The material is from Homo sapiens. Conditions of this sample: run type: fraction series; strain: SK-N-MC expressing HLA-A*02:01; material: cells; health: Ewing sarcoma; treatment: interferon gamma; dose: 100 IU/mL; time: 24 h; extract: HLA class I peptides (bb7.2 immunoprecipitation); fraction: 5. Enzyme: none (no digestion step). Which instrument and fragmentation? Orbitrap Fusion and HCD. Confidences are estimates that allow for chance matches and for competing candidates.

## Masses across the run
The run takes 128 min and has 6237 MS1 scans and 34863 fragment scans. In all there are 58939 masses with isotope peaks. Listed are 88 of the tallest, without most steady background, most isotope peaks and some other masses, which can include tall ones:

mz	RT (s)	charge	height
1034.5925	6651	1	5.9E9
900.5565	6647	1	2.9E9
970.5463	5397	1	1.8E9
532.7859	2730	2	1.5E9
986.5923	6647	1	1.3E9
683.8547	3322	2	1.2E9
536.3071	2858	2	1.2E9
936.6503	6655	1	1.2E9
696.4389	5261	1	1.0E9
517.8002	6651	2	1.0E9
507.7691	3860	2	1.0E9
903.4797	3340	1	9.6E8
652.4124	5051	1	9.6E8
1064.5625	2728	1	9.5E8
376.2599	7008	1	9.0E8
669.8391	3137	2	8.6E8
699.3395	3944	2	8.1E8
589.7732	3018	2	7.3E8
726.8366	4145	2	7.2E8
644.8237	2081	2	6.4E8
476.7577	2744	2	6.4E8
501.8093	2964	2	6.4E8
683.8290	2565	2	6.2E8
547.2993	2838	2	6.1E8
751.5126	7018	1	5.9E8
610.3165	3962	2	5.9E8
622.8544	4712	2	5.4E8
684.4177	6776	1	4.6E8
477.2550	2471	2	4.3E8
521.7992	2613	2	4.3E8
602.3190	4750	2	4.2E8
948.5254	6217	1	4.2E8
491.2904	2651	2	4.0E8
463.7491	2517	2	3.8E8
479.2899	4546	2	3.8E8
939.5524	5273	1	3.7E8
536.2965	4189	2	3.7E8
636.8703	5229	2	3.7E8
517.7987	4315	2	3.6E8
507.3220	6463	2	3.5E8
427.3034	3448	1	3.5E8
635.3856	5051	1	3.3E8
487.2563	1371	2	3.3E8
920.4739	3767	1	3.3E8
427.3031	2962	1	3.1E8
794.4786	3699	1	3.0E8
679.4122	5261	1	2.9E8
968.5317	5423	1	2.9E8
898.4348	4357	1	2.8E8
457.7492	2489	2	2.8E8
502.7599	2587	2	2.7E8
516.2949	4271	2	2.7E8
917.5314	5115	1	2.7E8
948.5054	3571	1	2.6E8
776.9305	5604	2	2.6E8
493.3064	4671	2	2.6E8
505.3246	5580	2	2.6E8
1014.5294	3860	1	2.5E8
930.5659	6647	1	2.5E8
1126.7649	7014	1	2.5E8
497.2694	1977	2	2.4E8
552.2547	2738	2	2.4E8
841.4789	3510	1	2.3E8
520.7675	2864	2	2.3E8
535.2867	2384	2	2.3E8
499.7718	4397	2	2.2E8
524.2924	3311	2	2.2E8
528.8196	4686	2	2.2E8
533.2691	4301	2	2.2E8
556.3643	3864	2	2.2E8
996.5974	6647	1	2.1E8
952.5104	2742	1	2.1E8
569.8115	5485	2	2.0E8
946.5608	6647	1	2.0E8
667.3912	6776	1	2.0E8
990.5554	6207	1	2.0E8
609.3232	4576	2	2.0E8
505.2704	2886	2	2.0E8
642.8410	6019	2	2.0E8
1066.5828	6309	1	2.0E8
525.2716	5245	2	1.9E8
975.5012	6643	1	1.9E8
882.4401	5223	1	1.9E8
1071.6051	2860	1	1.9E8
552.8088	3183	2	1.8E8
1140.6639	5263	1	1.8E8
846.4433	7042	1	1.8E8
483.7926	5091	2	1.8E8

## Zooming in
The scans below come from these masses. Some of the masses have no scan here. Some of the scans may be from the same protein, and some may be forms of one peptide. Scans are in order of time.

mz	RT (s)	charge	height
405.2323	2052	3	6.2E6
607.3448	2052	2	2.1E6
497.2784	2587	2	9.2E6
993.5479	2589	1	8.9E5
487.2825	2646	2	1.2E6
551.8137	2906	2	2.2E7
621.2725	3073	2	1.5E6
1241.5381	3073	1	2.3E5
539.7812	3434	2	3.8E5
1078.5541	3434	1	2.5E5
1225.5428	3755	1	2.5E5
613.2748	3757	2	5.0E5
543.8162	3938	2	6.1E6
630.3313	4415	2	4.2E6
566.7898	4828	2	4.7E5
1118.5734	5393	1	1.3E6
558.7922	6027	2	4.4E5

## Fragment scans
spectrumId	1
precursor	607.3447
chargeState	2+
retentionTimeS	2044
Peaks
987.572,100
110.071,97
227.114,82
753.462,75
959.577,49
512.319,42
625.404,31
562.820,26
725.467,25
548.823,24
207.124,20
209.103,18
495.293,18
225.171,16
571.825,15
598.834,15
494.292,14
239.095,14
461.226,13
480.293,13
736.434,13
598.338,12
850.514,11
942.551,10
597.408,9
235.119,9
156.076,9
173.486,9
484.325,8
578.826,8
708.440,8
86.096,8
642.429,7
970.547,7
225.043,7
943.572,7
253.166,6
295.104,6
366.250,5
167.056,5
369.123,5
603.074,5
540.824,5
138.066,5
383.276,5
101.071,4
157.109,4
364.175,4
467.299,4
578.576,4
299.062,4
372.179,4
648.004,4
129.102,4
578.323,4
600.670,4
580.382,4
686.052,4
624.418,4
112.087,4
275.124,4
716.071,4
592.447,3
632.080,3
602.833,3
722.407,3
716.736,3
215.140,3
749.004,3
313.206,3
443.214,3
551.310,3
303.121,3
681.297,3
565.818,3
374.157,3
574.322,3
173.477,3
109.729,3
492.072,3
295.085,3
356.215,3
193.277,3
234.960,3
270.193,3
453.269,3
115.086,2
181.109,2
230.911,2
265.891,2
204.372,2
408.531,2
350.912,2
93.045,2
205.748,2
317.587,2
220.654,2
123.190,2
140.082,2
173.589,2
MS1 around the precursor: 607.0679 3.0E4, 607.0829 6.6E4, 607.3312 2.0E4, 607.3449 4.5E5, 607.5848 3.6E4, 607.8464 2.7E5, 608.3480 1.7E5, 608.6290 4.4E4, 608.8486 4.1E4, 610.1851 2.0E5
Peptide: RILEIQPHHA
Probability correct: 0.99
Annotated peaks: 227.114 -> y2, 364.175 -> y3, 461.226 -> y4, 270.193 -> b2, 383.276 -> b3, 512.319 -> b4, 625.404 -> b5, 313.206 -> b5^2, 753.462 -> b6, 850.514 -> b7, 987.572 -> b8, 494.292 -> b8^2, 562.820 -> b9^2, 209.103 -> y2-H2O, 443.214 -> y4-H2O, 253.166 -> b2-NH3, 366.250 -> b3-NH3, 495.293 -> b4-NH3, 736.434 -> b6-NH3, 970.547 -> b8-NH3, 484.325 -> a4, 597.408 -> a5, 725.467 -> a6, 959.577 -> a8, 598.338 -> p-H2O^2, 598.834 -> p-NH3^2, 207.124 -> int(PH-CO), 235.119 -> int(PH), 275.124 -> int(HH), 356.215 -> int(ILE), 372.179 -> int(PHH), 86.096 -> L/I immonium, 101.071 -> Q immonium, 110.071 -> H immonium, 112.087 -> R-NH3 immonium

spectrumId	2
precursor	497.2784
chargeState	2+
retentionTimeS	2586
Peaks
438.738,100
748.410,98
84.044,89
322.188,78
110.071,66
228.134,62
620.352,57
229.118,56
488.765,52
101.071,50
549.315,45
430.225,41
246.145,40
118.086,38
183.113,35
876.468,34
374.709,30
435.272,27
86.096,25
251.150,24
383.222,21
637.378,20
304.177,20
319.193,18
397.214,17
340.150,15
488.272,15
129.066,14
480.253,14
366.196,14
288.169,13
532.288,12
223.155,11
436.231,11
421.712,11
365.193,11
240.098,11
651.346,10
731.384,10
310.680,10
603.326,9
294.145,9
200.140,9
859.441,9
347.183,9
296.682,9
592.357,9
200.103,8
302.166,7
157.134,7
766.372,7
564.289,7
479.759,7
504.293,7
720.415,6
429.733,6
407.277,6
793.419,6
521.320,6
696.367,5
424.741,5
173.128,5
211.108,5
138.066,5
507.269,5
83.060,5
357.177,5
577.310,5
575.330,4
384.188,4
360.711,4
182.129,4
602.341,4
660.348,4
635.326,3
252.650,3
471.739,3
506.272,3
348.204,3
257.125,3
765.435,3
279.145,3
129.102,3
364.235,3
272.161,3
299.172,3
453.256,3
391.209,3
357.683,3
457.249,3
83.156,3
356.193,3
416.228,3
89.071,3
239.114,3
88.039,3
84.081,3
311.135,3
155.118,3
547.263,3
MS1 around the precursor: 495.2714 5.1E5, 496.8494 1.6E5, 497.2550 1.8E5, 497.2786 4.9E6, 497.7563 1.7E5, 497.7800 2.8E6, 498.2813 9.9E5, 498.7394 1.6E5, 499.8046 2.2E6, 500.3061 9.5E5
Peptide: ALHLNAQQV
Probability correct: 0.99
Annotated peaks: 118.086 -> y1, 246.145 -> y2, 322.188 -> b3, 435.272 -> b4, 549.315 -> b5, 620.352 -> b6, 310.680 -> b6^2, 748.410 -> b7, 374.709 -> b7^2, 876.468 -> b8, 438.738 -> b8^2, 228.134 -> y2-H2O, 229.118 -> y2-NH3, 356.193 -> y3-H2O, 357.177 -> y3-NH3, 304.177 -> b3-H2O, 532.288 -> b5-NH3, 602.341 -> b6-H2O, 603.326 -> b6-NH3, 302.166 -> b6-NH3^2, 731.384 -> b7-NH3, 366.196 -> b7-NH3^2, 859.441 -> b8-NH3, 429.733 -> b8-H2O^2, 430.225 -> b8-NH3^2, 157.134 -> a2, 407.277 -> a4, 521.320 -> a5, 592.357 -> a6, 720.415 -> a7, 488.272 -> p-H2O^2, 488.765 -> p-NH3^2, 200.103 -> int(AQ), 223.155 -> int(LH-CO), 251.150 -> int(LH), 257.125 -> int(QQ), 299.172 -> int(LNA), 364.235 -> int(LHL), 365.193 -> int(HLN), 436.231 -> int(HLNA), 84.044 -> Q-NH3 immonium, 86.096 -> L/I immonium, 101.071 -> Q immonium, 110.071 -> H immonium

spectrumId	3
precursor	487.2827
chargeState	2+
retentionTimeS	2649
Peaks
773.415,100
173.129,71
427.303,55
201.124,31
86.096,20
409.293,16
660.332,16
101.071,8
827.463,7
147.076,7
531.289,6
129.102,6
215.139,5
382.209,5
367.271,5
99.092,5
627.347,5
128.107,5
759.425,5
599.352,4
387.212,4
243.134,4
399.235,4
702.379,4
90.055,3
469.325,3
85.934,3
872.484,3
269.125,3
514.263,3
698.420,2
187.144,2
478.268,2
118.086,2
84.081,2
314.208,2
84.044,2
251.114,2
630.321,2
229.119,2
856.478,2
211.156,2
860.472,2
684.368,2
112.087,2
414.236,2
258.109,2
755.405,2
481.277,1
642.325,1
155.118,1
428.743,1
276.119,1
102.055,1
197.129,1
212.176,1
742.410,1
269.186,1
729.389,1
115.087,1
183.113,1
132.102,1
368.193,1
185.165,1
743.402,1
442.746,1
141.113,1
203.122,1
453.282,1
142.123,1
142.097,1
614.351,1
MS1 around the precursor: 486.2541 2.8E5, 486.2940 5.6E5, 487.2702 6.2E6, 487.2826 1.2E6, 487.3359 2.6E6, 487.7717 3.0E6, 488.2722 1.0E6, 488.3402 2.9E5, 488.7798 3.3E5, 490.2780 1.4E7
Peptide: ITAAKEIEV
Probability correct: 0.90
Annotated peaks: 118.086 -> y1, 759.425 -> y7, 860.472 -> y8, 215.139 -> b2, 614.351 -> b6, 856.478 -> b8, 428.743 -> b8^2, 229.119 -> y2-H2O, 197.129 -> b2-H2O, 187.144 -> a2, 84.044 -> E-H2O immonium, 84.081 -> K-NH3 immonium, 86.096 -> L/I immonium, 102.055 -> E immonium
Probable co-eluting peptide: TVLERVEGA, 2+, precursor 487.27. Ions: 90.055 -> y1, 147.076 -> y2, 201.124 -> b2, 276.119 -> y3, 314.208 -> b3, 531.289 -> y5, 599.352 -> b5, 660.332 -> y6, 698.420 -> b6, 773.415 -> y7, 827.463 -> b7, 872.484 -> y8

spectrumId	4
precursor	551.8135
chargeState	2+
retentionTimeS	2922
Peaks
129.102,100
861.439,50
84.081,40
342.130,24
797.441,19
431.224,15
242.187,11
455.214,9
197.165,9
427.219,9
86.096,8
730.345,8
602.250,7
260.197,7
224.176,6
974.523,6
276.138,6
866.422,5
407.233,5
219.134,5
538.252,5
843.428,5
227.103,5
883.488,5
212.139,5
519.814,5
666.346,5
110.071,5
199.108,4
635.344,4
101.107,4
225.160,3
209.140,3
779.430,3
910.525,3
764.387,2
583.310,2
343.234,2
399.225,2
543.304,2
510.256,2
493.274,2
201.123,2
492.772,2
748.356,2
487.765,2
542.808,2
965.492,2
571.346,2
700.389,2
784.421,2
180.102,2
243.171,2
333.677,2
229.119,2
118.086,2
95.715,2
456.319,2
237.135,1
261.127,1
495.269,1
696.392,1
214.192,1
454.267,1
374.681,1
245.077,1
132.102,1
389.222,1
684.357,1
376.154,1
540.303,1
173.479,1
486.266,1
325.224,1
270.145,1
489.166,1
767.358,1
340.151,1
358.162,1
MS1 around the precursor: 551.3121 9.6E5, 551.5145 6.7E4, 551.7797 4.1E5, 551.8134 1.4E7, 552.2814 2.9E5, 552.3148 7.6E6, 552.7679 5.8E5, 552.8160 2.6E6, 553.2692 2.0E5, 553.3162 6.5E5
Peptide: KLPEDIM[Oxidation]KL
Probability correct: 0.99
Annotated peaks: 132.102 -> y1, 260.197 -> y2, 407.233 -> y3, 635.344 -> y5, 764.387 -> y6, 861.439 -> y7, 431.224 -> y7^2, 974.523 -> y8, 487.765 -> y8^2, 242.187 -> b2, 583.310 -> b5, 696.392 -> b6, 843.428 -> b7, 486.266 -> b8^2, 243.171 -> y2-NH3, 343.234 -> y3-CH4SO, 389.222 -> y3-H2O, 456.319 -> y4-CH4SO, 571.346 -> y5-CH4SO, 700.389 -> y6-CH4SO, 797.441 -> y7-CH4SO, 399.225 -> y7-CH4SO^2, 910.525 -> y8-CH4SO, 224.176 -> b2-H2O, 225.160 -> b2-NH3, 779.430 -> b7-CH4SO, 101.107 -> a1, 214.192 -> a2, 519.814 -> p-CH4SO^2, 542.808 -> p-H2O^2, 543.304 -> p-NH3^2, 340.151 -> int(EDI-H2O), 342.130 -> int(PED), 358.162 -> int(EDI), 376.154 -> int(DIM[Oxidation]), 455.214 -> int(LPED), 602.250 -> int(PEDIM[Oxidation]), 730.345 -> int(PEDIM[Oxidation]K), 84.081 -> K-NH3 immonium, 86.096 -> L/I immonium

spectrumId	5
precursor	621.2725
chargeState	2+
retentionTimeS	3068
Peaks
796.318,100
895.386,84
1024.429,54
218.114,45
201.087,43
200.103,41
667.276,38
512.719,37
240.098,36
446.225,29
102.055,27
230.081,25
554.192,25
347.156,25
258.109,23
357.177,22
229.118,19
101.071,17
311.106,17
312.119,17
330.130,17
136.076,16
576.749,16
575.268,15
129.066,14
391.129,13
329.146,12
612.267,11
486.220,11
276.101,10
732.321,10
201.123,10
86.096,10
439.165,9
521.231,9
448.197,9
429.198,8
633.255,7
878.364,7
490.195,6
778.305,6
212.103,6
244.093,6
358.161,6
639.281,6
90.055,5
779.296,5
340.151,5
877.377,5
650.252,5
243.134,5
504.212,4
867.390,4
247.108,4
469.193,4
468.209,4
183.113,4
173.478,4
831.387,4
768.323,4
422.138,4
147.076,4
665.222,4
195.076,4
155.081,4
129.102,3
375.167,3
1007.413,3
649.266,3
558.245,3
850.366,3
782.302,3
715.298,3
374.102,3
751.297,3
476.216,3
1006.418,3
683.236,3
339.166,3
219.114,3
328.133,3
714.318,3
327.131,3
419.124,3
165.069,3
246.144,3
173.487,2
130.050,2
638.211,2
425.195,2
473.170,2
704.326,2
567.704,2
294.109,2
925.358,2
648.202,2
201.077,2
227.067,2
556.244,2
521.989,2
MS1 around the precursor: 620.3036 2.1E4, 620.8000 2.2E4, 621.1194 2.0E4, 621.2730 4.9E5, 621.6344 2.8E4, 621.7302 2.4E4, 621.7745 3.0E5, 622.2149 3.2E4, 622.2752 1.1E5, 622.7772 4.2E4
Peptide: YM[Oxidation]QDLEVEQA
Probability correct: 0.99
Annotated peaks: 90.055 -> y1, 218.114 -> y2, 347.156 -> y3, 446.225 -> y4, 575.268 -> y5, 311.106 -> b2, 439.165 -> b3, 554.192 -> b4, 667.276 -> b5, 796.318 -> b6, 895.386 -> b7, 1024.429 -> b8, 200.103 -> y2-H2O, 201.087 -> y2-NH3, 329.146 -> y3-H2O, 330.130 -> y3-NH3, 429.198 -> y4-NH3, 558.245 -> y5-NH3, 247.108 -> b2-CH4SO, 375.167 -> b3-CH4SO, 422.138 -> b3-NH3, 490.195 -> b4-CH4SO, 649.266 -> b5-H2O, 650.252 -> b5-NH3, 732.321 -> b6-CH4SO, 778.305 -> b6-H2O, 779.296 -> b6-NH3, 831.387 -> b7-CH4SO, 877.377 -> b7-H2O, 878.364 -> b7-NH3, 1006.418 -> b8-H2O, 639.281 -> a5, 768.323 -> a6, 867.390 -> a7, 612.267 -> p-H2O^2, 201.123 -> int(DL-CO), 229.118 -> int(DL), 240.098 -> int(EQ-H2O), 243.134 -> int(LE), 244.093 -> int(QD), 258.109 -> int(EQ), 276.101 -> int(M[Oxidation]Q), 340.151 -> int(DLE-H2O), 357.177 -> int(QDL), 358.161 -> int(DLE), 391.129 -> int(M[Oxidation]QD), 486.220 -> int(QDLE), 504.212 -> int(M[Oxidation]QDL), 86.096 -> L/I immonium, 101.071 -> Q immonium, 102.055 -> E immonium, 136.076 -> Y immonium, 1007.413 -> b8-H2O 13C

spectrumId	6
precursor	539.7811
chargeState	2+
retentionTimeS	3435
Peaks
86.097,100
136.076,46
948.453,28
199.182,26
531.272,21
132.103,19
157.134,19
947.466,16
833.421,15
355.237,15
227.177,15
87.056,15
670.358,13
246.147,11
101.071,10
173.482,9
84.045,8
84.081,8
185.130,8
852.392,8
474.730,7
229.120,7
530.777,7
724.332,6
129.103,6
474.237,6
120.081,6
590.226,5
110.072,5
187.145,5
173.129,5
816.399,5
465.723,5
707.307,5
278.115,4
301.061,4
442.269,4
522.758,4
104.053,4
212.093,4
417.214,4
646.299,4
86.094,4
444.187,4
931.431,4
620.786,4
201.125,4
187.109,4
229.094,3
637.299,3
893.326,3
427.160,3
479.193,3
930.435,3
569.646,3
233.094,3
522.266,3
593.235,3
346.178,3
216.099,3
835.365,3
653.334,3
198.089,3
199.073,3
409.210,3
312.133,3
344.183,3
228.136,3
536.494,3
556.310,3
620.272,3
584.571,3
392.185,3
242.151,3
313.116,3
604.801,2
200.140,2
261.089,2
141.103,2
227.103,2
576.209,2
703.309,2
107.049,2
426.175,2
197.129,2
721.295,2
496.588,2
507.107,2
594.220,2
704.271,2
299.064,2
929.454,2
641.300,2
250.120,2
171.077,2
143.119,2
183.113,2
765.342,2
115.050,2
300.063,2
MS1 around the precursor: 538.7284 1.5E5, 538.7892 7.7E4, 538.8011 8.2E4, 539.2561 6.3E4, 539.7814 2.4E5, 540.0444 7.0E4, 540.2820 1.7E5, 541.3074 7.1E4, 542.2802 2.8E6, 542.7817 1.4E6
Peptide: IIQSGGNYNL
Probability correct: 0.99
Annotated peaks: 132.103 -> y1, 246.147 -> y2, 409.210 -> y3, 637.299 -> y6, 724.332 -> y7, 852.392 -> y8, 227.177 -> b2, 355.237 -> b3, 442.269 -> b4, 556.310 -> b6, 670.358 -> b7, 833.421 -> b8, 947.466 -> b9, 228.136 -> y2-H2O, 229.120 -> y2-NH3, 392.185 -> y3-NH3, 620.272 -> y6-NH3, 707.307 -> y7-NH3, 835.365 -> y8-NH3, 948.453 -> y9-NH3, 653.334 -> b7-NH3, 816.399 -> b8-NH3, 929.454 -> b9-H2O, 930.435 -> b9-NH3, 199.182 -> a2, 530.777 -> p-H2O^2, 531.272 -> p-NH3^2, 115.050 -> int(GG), 198.089 -> int(QS-H2O), 216.099 -> int(QS), 229.094 -> int(GGN), 242.151 -> int(IQ), 250.120 -> int(NY-CO), 278.115 -> int(NY), 84.045 -> Q-NH3 immonium, 86.097 -> L/I immonium, 87.056 -> N immonium, 101.071 -> Q immonium, 136.076 -> Y immonium, 931.431 -> b9-NH3 13C

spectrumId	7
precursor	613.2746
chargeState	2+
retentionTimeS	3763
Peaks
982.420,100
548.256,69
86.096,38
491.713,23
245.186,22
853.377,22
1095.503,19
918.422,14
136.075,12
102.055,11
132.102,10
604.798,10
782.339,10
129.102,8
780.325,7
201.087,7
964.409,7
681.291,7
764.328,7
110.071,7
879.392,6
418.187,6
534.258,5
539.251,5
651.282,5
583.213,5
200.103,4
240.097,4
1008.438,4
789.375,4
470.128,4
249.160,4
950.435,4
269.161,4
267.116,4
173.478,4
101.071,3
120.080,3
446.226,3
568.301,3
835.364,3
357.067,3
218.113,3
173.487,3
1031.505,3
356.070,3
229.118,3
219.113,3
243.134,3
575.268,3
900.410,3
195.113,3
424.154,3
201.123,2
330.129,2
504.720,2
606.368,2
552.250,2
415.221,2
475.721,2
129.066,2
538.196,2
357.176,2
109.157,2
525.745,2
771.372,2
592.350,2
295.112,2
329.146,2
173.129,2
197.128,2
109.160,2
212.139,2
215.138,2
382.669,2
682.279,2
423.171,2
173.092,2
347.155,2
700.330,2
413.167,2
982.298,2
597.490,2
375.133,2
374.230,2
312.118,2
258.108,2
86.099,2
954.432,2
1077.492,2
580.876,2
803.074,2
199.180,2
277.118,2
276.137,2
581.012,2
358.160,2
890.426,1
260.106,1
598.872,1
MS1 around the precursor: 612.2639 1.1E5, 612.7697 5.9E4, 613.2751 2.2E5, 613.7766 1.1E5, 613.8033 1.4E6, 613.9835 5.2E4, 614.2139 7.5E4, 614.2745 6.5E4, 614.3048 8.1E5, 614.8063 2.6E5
Relative to scan 5, this peptide measures about 16.00 Da lighter. The peaks in common include that scan's y2, y3, y4 and y5. Shifted by that mass: that scan's b2 to 295.112, b3 to 423.171, b4 to 538.196, b5 to 651.282, b6 to 780.325.
Peptide: YMQDLEVEQA
Probability correct: 0.99
Annotated peaks: 218.113 -> y2, 347.155 -> y3, 446.226 -> y4, 575.268 -> y5, 295.112 -> b2, 423.171 -> b3, 538.196 -> b4, 651.282 -> b5, 780.325 -> b6, 879.392 -> b7, 1008.438 -> b8, 200.103 -> y2-H2O, 201.087 -> y2-NH3, 329.146 -> y3-H2O, 330.129 -> y3-NH3, 267.116 -> a2, 86.096 -> L/I immonium, 101.071 -> Q immonium, 102.055 -> E immonium, 136.075 -> Y immonium
Probable co-eluting peptide: KM[Oxidation]FEETAELL, 2+, precursor 613.80. Ions: 132.102 -> y1, 245.186 -> y2, 276.137 -> b2, 374.230 -> y3, 552.250 -> b4, 681.291 -> b5, 782.339 -> b6, 853.377 -> b7, 982.420 -> b8, 1095.503 -> b9

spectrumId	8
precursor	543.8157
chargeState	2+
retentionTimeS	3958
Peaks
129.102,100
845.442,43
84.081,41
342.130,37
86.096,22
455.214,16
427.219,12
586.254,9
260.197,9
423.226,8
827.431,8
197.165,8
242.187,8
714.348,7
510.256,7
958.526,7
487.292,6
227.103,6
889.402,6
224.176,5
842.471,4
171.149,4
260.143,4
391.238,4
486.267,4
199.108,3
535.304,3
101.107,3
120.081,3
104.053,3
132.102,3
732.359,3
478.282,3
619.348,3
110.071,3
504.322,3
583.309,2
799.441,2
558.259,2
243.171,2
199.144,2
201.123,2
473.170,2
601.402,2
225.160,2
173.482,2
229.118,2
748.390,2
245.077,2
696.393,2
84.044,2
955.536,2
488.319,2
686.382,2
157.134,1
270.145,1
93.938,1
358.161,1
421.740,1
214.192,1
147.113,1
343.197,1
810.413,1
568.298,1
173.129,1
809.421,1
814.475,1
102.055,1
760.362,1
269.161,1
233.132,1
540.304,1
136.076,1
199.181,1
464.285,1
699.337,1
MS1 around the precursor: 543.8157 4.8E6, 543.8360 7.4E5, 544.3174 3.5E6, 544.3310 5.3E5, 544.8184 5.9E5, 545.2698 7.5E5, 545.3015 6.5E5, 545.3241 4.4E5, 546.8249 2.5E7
Against scan 4, this peptide measures about 16.00 Da lighter. Shared peaks include scan 4's b2, b5, b6, y1 and y2. Shifted by that mass: scan 4's b7 to 827.431, y3 to 391.238, y5 to 619.348, y6 to 748.390, y7 to 845.442.
Peptide: KLPEDIMKL
Probability correct: 0.99
Annotated peaks: 132.102 -> y1, 260.197 -> y2, 391.238 -> y3, 504.322 -> y4, 619.348 -> y5, 748.390 -> y6, 845.442 -> y7, 423.226 -> y7^2, 958.526 -> y8, 242.187 -> b2, 583.309 -> b5, 696.393 -> b6, 827.431 -> b7, 955.536 -> b8, 243.171 -> y2-NH3, 487.292 -> y4-NH3, 224.176 -> b2-H2O, 225.160 -> b2-NH3, 809.421 -> b7-H2O, 810.413 -> b7-NH3, 101.107 -> a1, 214.192 -> a2, 799.441 -> a7, 535.304 -> p-NH3^2, 342.130 -> int(PED), 358.161 -> int(EDI), 455.214 -> int(LPED), 586.254 -> int(PEDIM), 714.348 -> int(PEDIMK), 84.044 -> E-H2O immonium, 84.081 -> K-NH3 immonium, 86.096 -> L/I immonium, 102.055 -> E immonium, 104.053 -> M immonium

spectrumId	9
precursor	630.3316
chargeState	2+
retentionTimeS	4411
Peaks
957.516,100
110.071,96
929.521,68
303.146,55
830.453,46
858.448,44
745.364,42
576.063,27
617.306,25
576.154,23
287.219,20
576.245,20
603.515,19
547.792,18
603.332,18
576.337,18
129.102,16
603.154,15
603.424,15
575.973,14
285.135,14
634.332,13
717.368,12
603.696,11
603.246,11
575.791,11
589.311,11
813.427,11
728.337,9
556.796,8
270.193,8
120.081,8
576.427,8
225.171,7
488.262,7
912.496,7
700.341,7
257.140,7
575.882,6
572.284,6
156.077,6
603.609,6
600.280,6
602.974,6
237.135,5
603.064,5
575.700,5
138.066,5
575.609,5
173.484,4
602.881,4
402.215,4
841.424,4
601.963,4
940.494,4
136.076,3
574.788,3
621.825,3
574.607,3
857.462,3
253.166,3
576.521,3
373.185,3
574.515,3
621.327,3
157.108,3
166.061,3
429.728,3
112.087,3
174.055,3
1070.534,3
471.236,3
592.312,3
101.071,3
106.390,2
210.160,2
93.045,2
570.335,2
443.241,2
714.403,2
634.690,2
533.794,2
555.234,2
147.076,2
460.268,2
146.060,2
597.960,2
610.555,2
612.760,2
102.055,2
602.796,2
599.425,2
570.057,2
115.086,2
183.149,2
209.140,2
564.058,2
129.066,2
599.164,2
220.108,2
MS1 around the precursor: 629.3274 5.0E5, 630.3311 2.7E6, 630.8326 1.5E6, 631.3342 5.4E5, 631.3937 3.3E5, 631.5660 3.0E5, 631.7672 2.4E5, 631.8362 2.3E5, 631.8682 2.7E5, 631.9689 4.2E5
Peptide: no peptide assigned

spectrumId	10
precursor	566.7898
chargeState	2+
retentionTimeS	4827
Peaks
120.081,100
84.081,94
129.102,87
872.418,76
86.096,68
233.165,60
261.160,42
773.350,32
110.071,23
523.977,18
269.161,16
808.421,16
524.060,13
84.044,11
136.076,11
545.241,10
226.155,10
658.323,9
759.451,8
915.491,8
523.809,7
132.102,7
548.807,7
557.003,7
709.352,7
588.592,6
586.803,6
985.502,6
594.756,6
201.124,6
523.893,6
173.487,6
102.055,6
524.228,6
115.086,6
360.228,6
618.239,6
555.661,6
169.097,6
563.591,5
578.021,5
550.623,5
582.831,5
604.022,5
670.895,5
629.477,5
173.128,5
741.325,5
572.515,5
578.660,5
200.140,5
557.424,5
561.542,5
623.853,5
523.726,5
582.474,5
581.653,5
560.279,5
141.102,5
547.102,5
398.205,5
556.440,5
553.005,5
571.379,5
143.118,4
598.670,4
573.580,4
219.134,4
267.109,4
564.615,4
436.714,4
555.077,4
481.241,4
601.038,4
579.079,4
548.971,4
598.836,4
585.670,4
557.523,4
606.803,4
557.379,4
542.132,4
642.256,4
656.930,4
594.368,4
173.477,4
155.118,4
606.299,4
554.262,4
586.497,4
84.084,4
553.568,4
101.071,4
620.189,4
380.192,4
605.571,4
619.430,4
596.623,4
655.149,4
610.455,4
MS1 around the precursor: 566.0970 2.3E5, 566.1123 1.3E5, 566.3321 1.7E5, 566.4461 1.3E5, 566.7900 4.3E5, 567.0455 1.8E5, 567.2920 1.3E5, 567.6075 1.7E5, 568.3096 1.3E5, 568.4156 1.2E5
Peptide: FLVDIM[Oxidation]EHL
Probability correct: 0.99
Annotated peaks: 132.102 -> y1, 269.161 -> y2, 398.205 -> y3, 545.241 -> y4, 658.323 -> y5, 773.350 -> y6, 872.418 -> y7, 436.714 -> y7^2, 985.502 -> y8, 261.160 -> b2, 360.228 -> b3, 380.192 -> y3-H2O, 481.241 -> y4-CH4SO, 709.352 -> y6-CH4SO, 808.421 -> y7-CH4SO, 233.165 -> a2, 267.109 -> int(EH), 84.044 -> E-H2O immonium, 86.096 -> L/I immonium, 102.055 -> E immonium, 110.071 -> H immonium, 120.081 -> F immonium

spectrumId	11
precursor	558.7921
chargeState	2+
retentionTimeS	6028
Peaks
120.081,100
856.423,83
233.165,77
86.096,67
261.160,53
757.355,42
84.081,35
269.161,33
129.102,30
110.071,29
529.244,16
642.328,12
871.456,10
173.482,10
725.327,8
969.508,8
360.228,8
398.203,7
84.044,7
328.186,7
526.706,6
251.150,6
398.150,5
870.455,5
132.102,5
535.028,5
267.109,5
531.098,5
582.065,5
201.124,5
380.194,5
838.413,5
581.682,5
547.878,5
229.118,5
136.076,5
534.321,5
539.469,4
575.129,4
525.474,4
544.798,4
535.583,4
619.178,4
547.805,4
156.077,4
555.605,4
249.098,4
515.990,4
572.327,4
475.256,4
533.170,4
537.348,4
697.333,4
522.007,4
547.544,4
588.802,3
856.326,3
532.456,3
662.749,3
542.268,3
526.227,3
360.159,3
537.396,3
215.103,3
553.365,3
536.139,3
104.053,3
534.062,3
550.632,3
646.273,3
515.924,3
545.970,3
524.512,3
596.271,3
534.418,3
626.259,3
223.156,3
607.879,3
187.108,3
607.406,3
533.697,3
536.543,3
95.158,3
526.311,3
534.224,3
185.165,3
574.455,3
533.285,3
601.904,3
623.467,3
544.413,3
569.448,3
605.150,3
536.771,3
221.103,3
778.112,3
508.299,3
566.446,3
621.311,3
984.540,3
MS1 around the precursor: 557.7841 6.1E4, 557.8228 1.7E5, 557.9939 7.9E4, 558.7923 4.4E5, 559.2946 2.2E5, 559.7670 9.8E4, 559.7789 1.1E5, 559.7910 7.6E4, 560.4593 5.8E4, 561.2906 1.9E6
Compared with scan 10, this peptide measures about 16.00 Da lighter. The peaks in common include scan 10's b2, b3, y1, y2 and y3. Moved by the same mass: scan 10's y4 to 529.244, y5 to 642.328, y6 to 757.355, y7 to 856.423, y8 to 969.508.
Peptide: FLVDIMEHL
Probability correct: 0.99
Annotated peaks: 132.102 -> y1, 269.161 -> y2, 398.203 -> y3, 529.244 -> y4, 642.328 -> y5, 757.355 -> y6, 856.423 -> y7, 969.508 -> y8, 261.160 -> b2, 360.228 -> b3, 475.256 -> b4, 251.150 -> y2-H2O, 380.194 -> y3-H2O, 838.413 -> y7-H2O, 233.165 -> a2, 187.108 -> int(VD-CO), 201.124 -> int(DI-CO), 215.103 -> int(VD), 229.118 -> int(DI), 249.098 -> int(EH-H2O), 267.109 -> int(EH), 328.186 -> int(LVD), 360.159 -> int(DIM), 398.150 -> int(MEH), 84.044 -> E-H2O immonium, 86.096 -> L/I immonium, 104.053 -> M immonium, 110.071 -> H immonium, 120.081 -> F immonium

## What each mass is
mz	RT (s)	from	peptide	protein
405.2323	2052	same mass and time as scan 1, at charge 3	RILEIQPHHA	PIGO
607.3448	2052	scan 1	RILEIQPHHA	PIGO
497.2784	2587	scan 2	ALHLNAQQV	PIGO
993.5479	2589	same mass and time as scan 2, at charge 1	ALHLNAQQV	PIGO
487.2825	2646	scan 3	ITAAKEIEV	RPS7
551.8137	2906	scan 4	KLPEDIM[Oxidation]KL	IRF1
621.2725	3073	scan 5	YM[Oxidation]QDLEVEQA	IRF1
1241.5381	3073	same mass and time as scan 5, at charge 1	YM[Oxidation]QDLEVEQA	IRF1
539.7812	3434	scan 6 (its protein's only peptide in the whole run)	IIQSGGNYNL	SUPT16H (rests on one peptide)
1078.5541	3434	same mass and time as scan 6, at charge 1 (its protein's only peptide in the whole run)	IIQSGGNYNL	SUPT16H (rests on one peptide)
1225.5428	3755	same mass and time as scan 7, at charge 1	YMQDLEVEQA	IRF1
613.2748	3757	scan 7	YMQDLEVEQA	IRF1
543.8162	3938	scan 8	KLPEDIMKL	IRF1
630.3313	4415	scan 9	unlabelled	-
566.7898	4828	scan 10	FLVDIM[Oxidation]EHL	EPM2AIP1
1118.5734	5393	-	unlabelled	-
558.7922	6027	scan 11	FLVDIMEHL	EPM2AIP1

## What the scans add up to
- Scans 1 and 2: 2 peptides of GPI ethanolamine phosphate transferase 3, catalytic subunit (PIGO, Q8TEQ8). These scans cover residues 109-118 and 366-374 of its 1089 residues.
- Scans 4, 5, 7 and 8: 2 peptides of Interferon regulatory factor 1 (IRF1, P10914). These scans cover residues 169-178 and 232-240 of its 325 residues.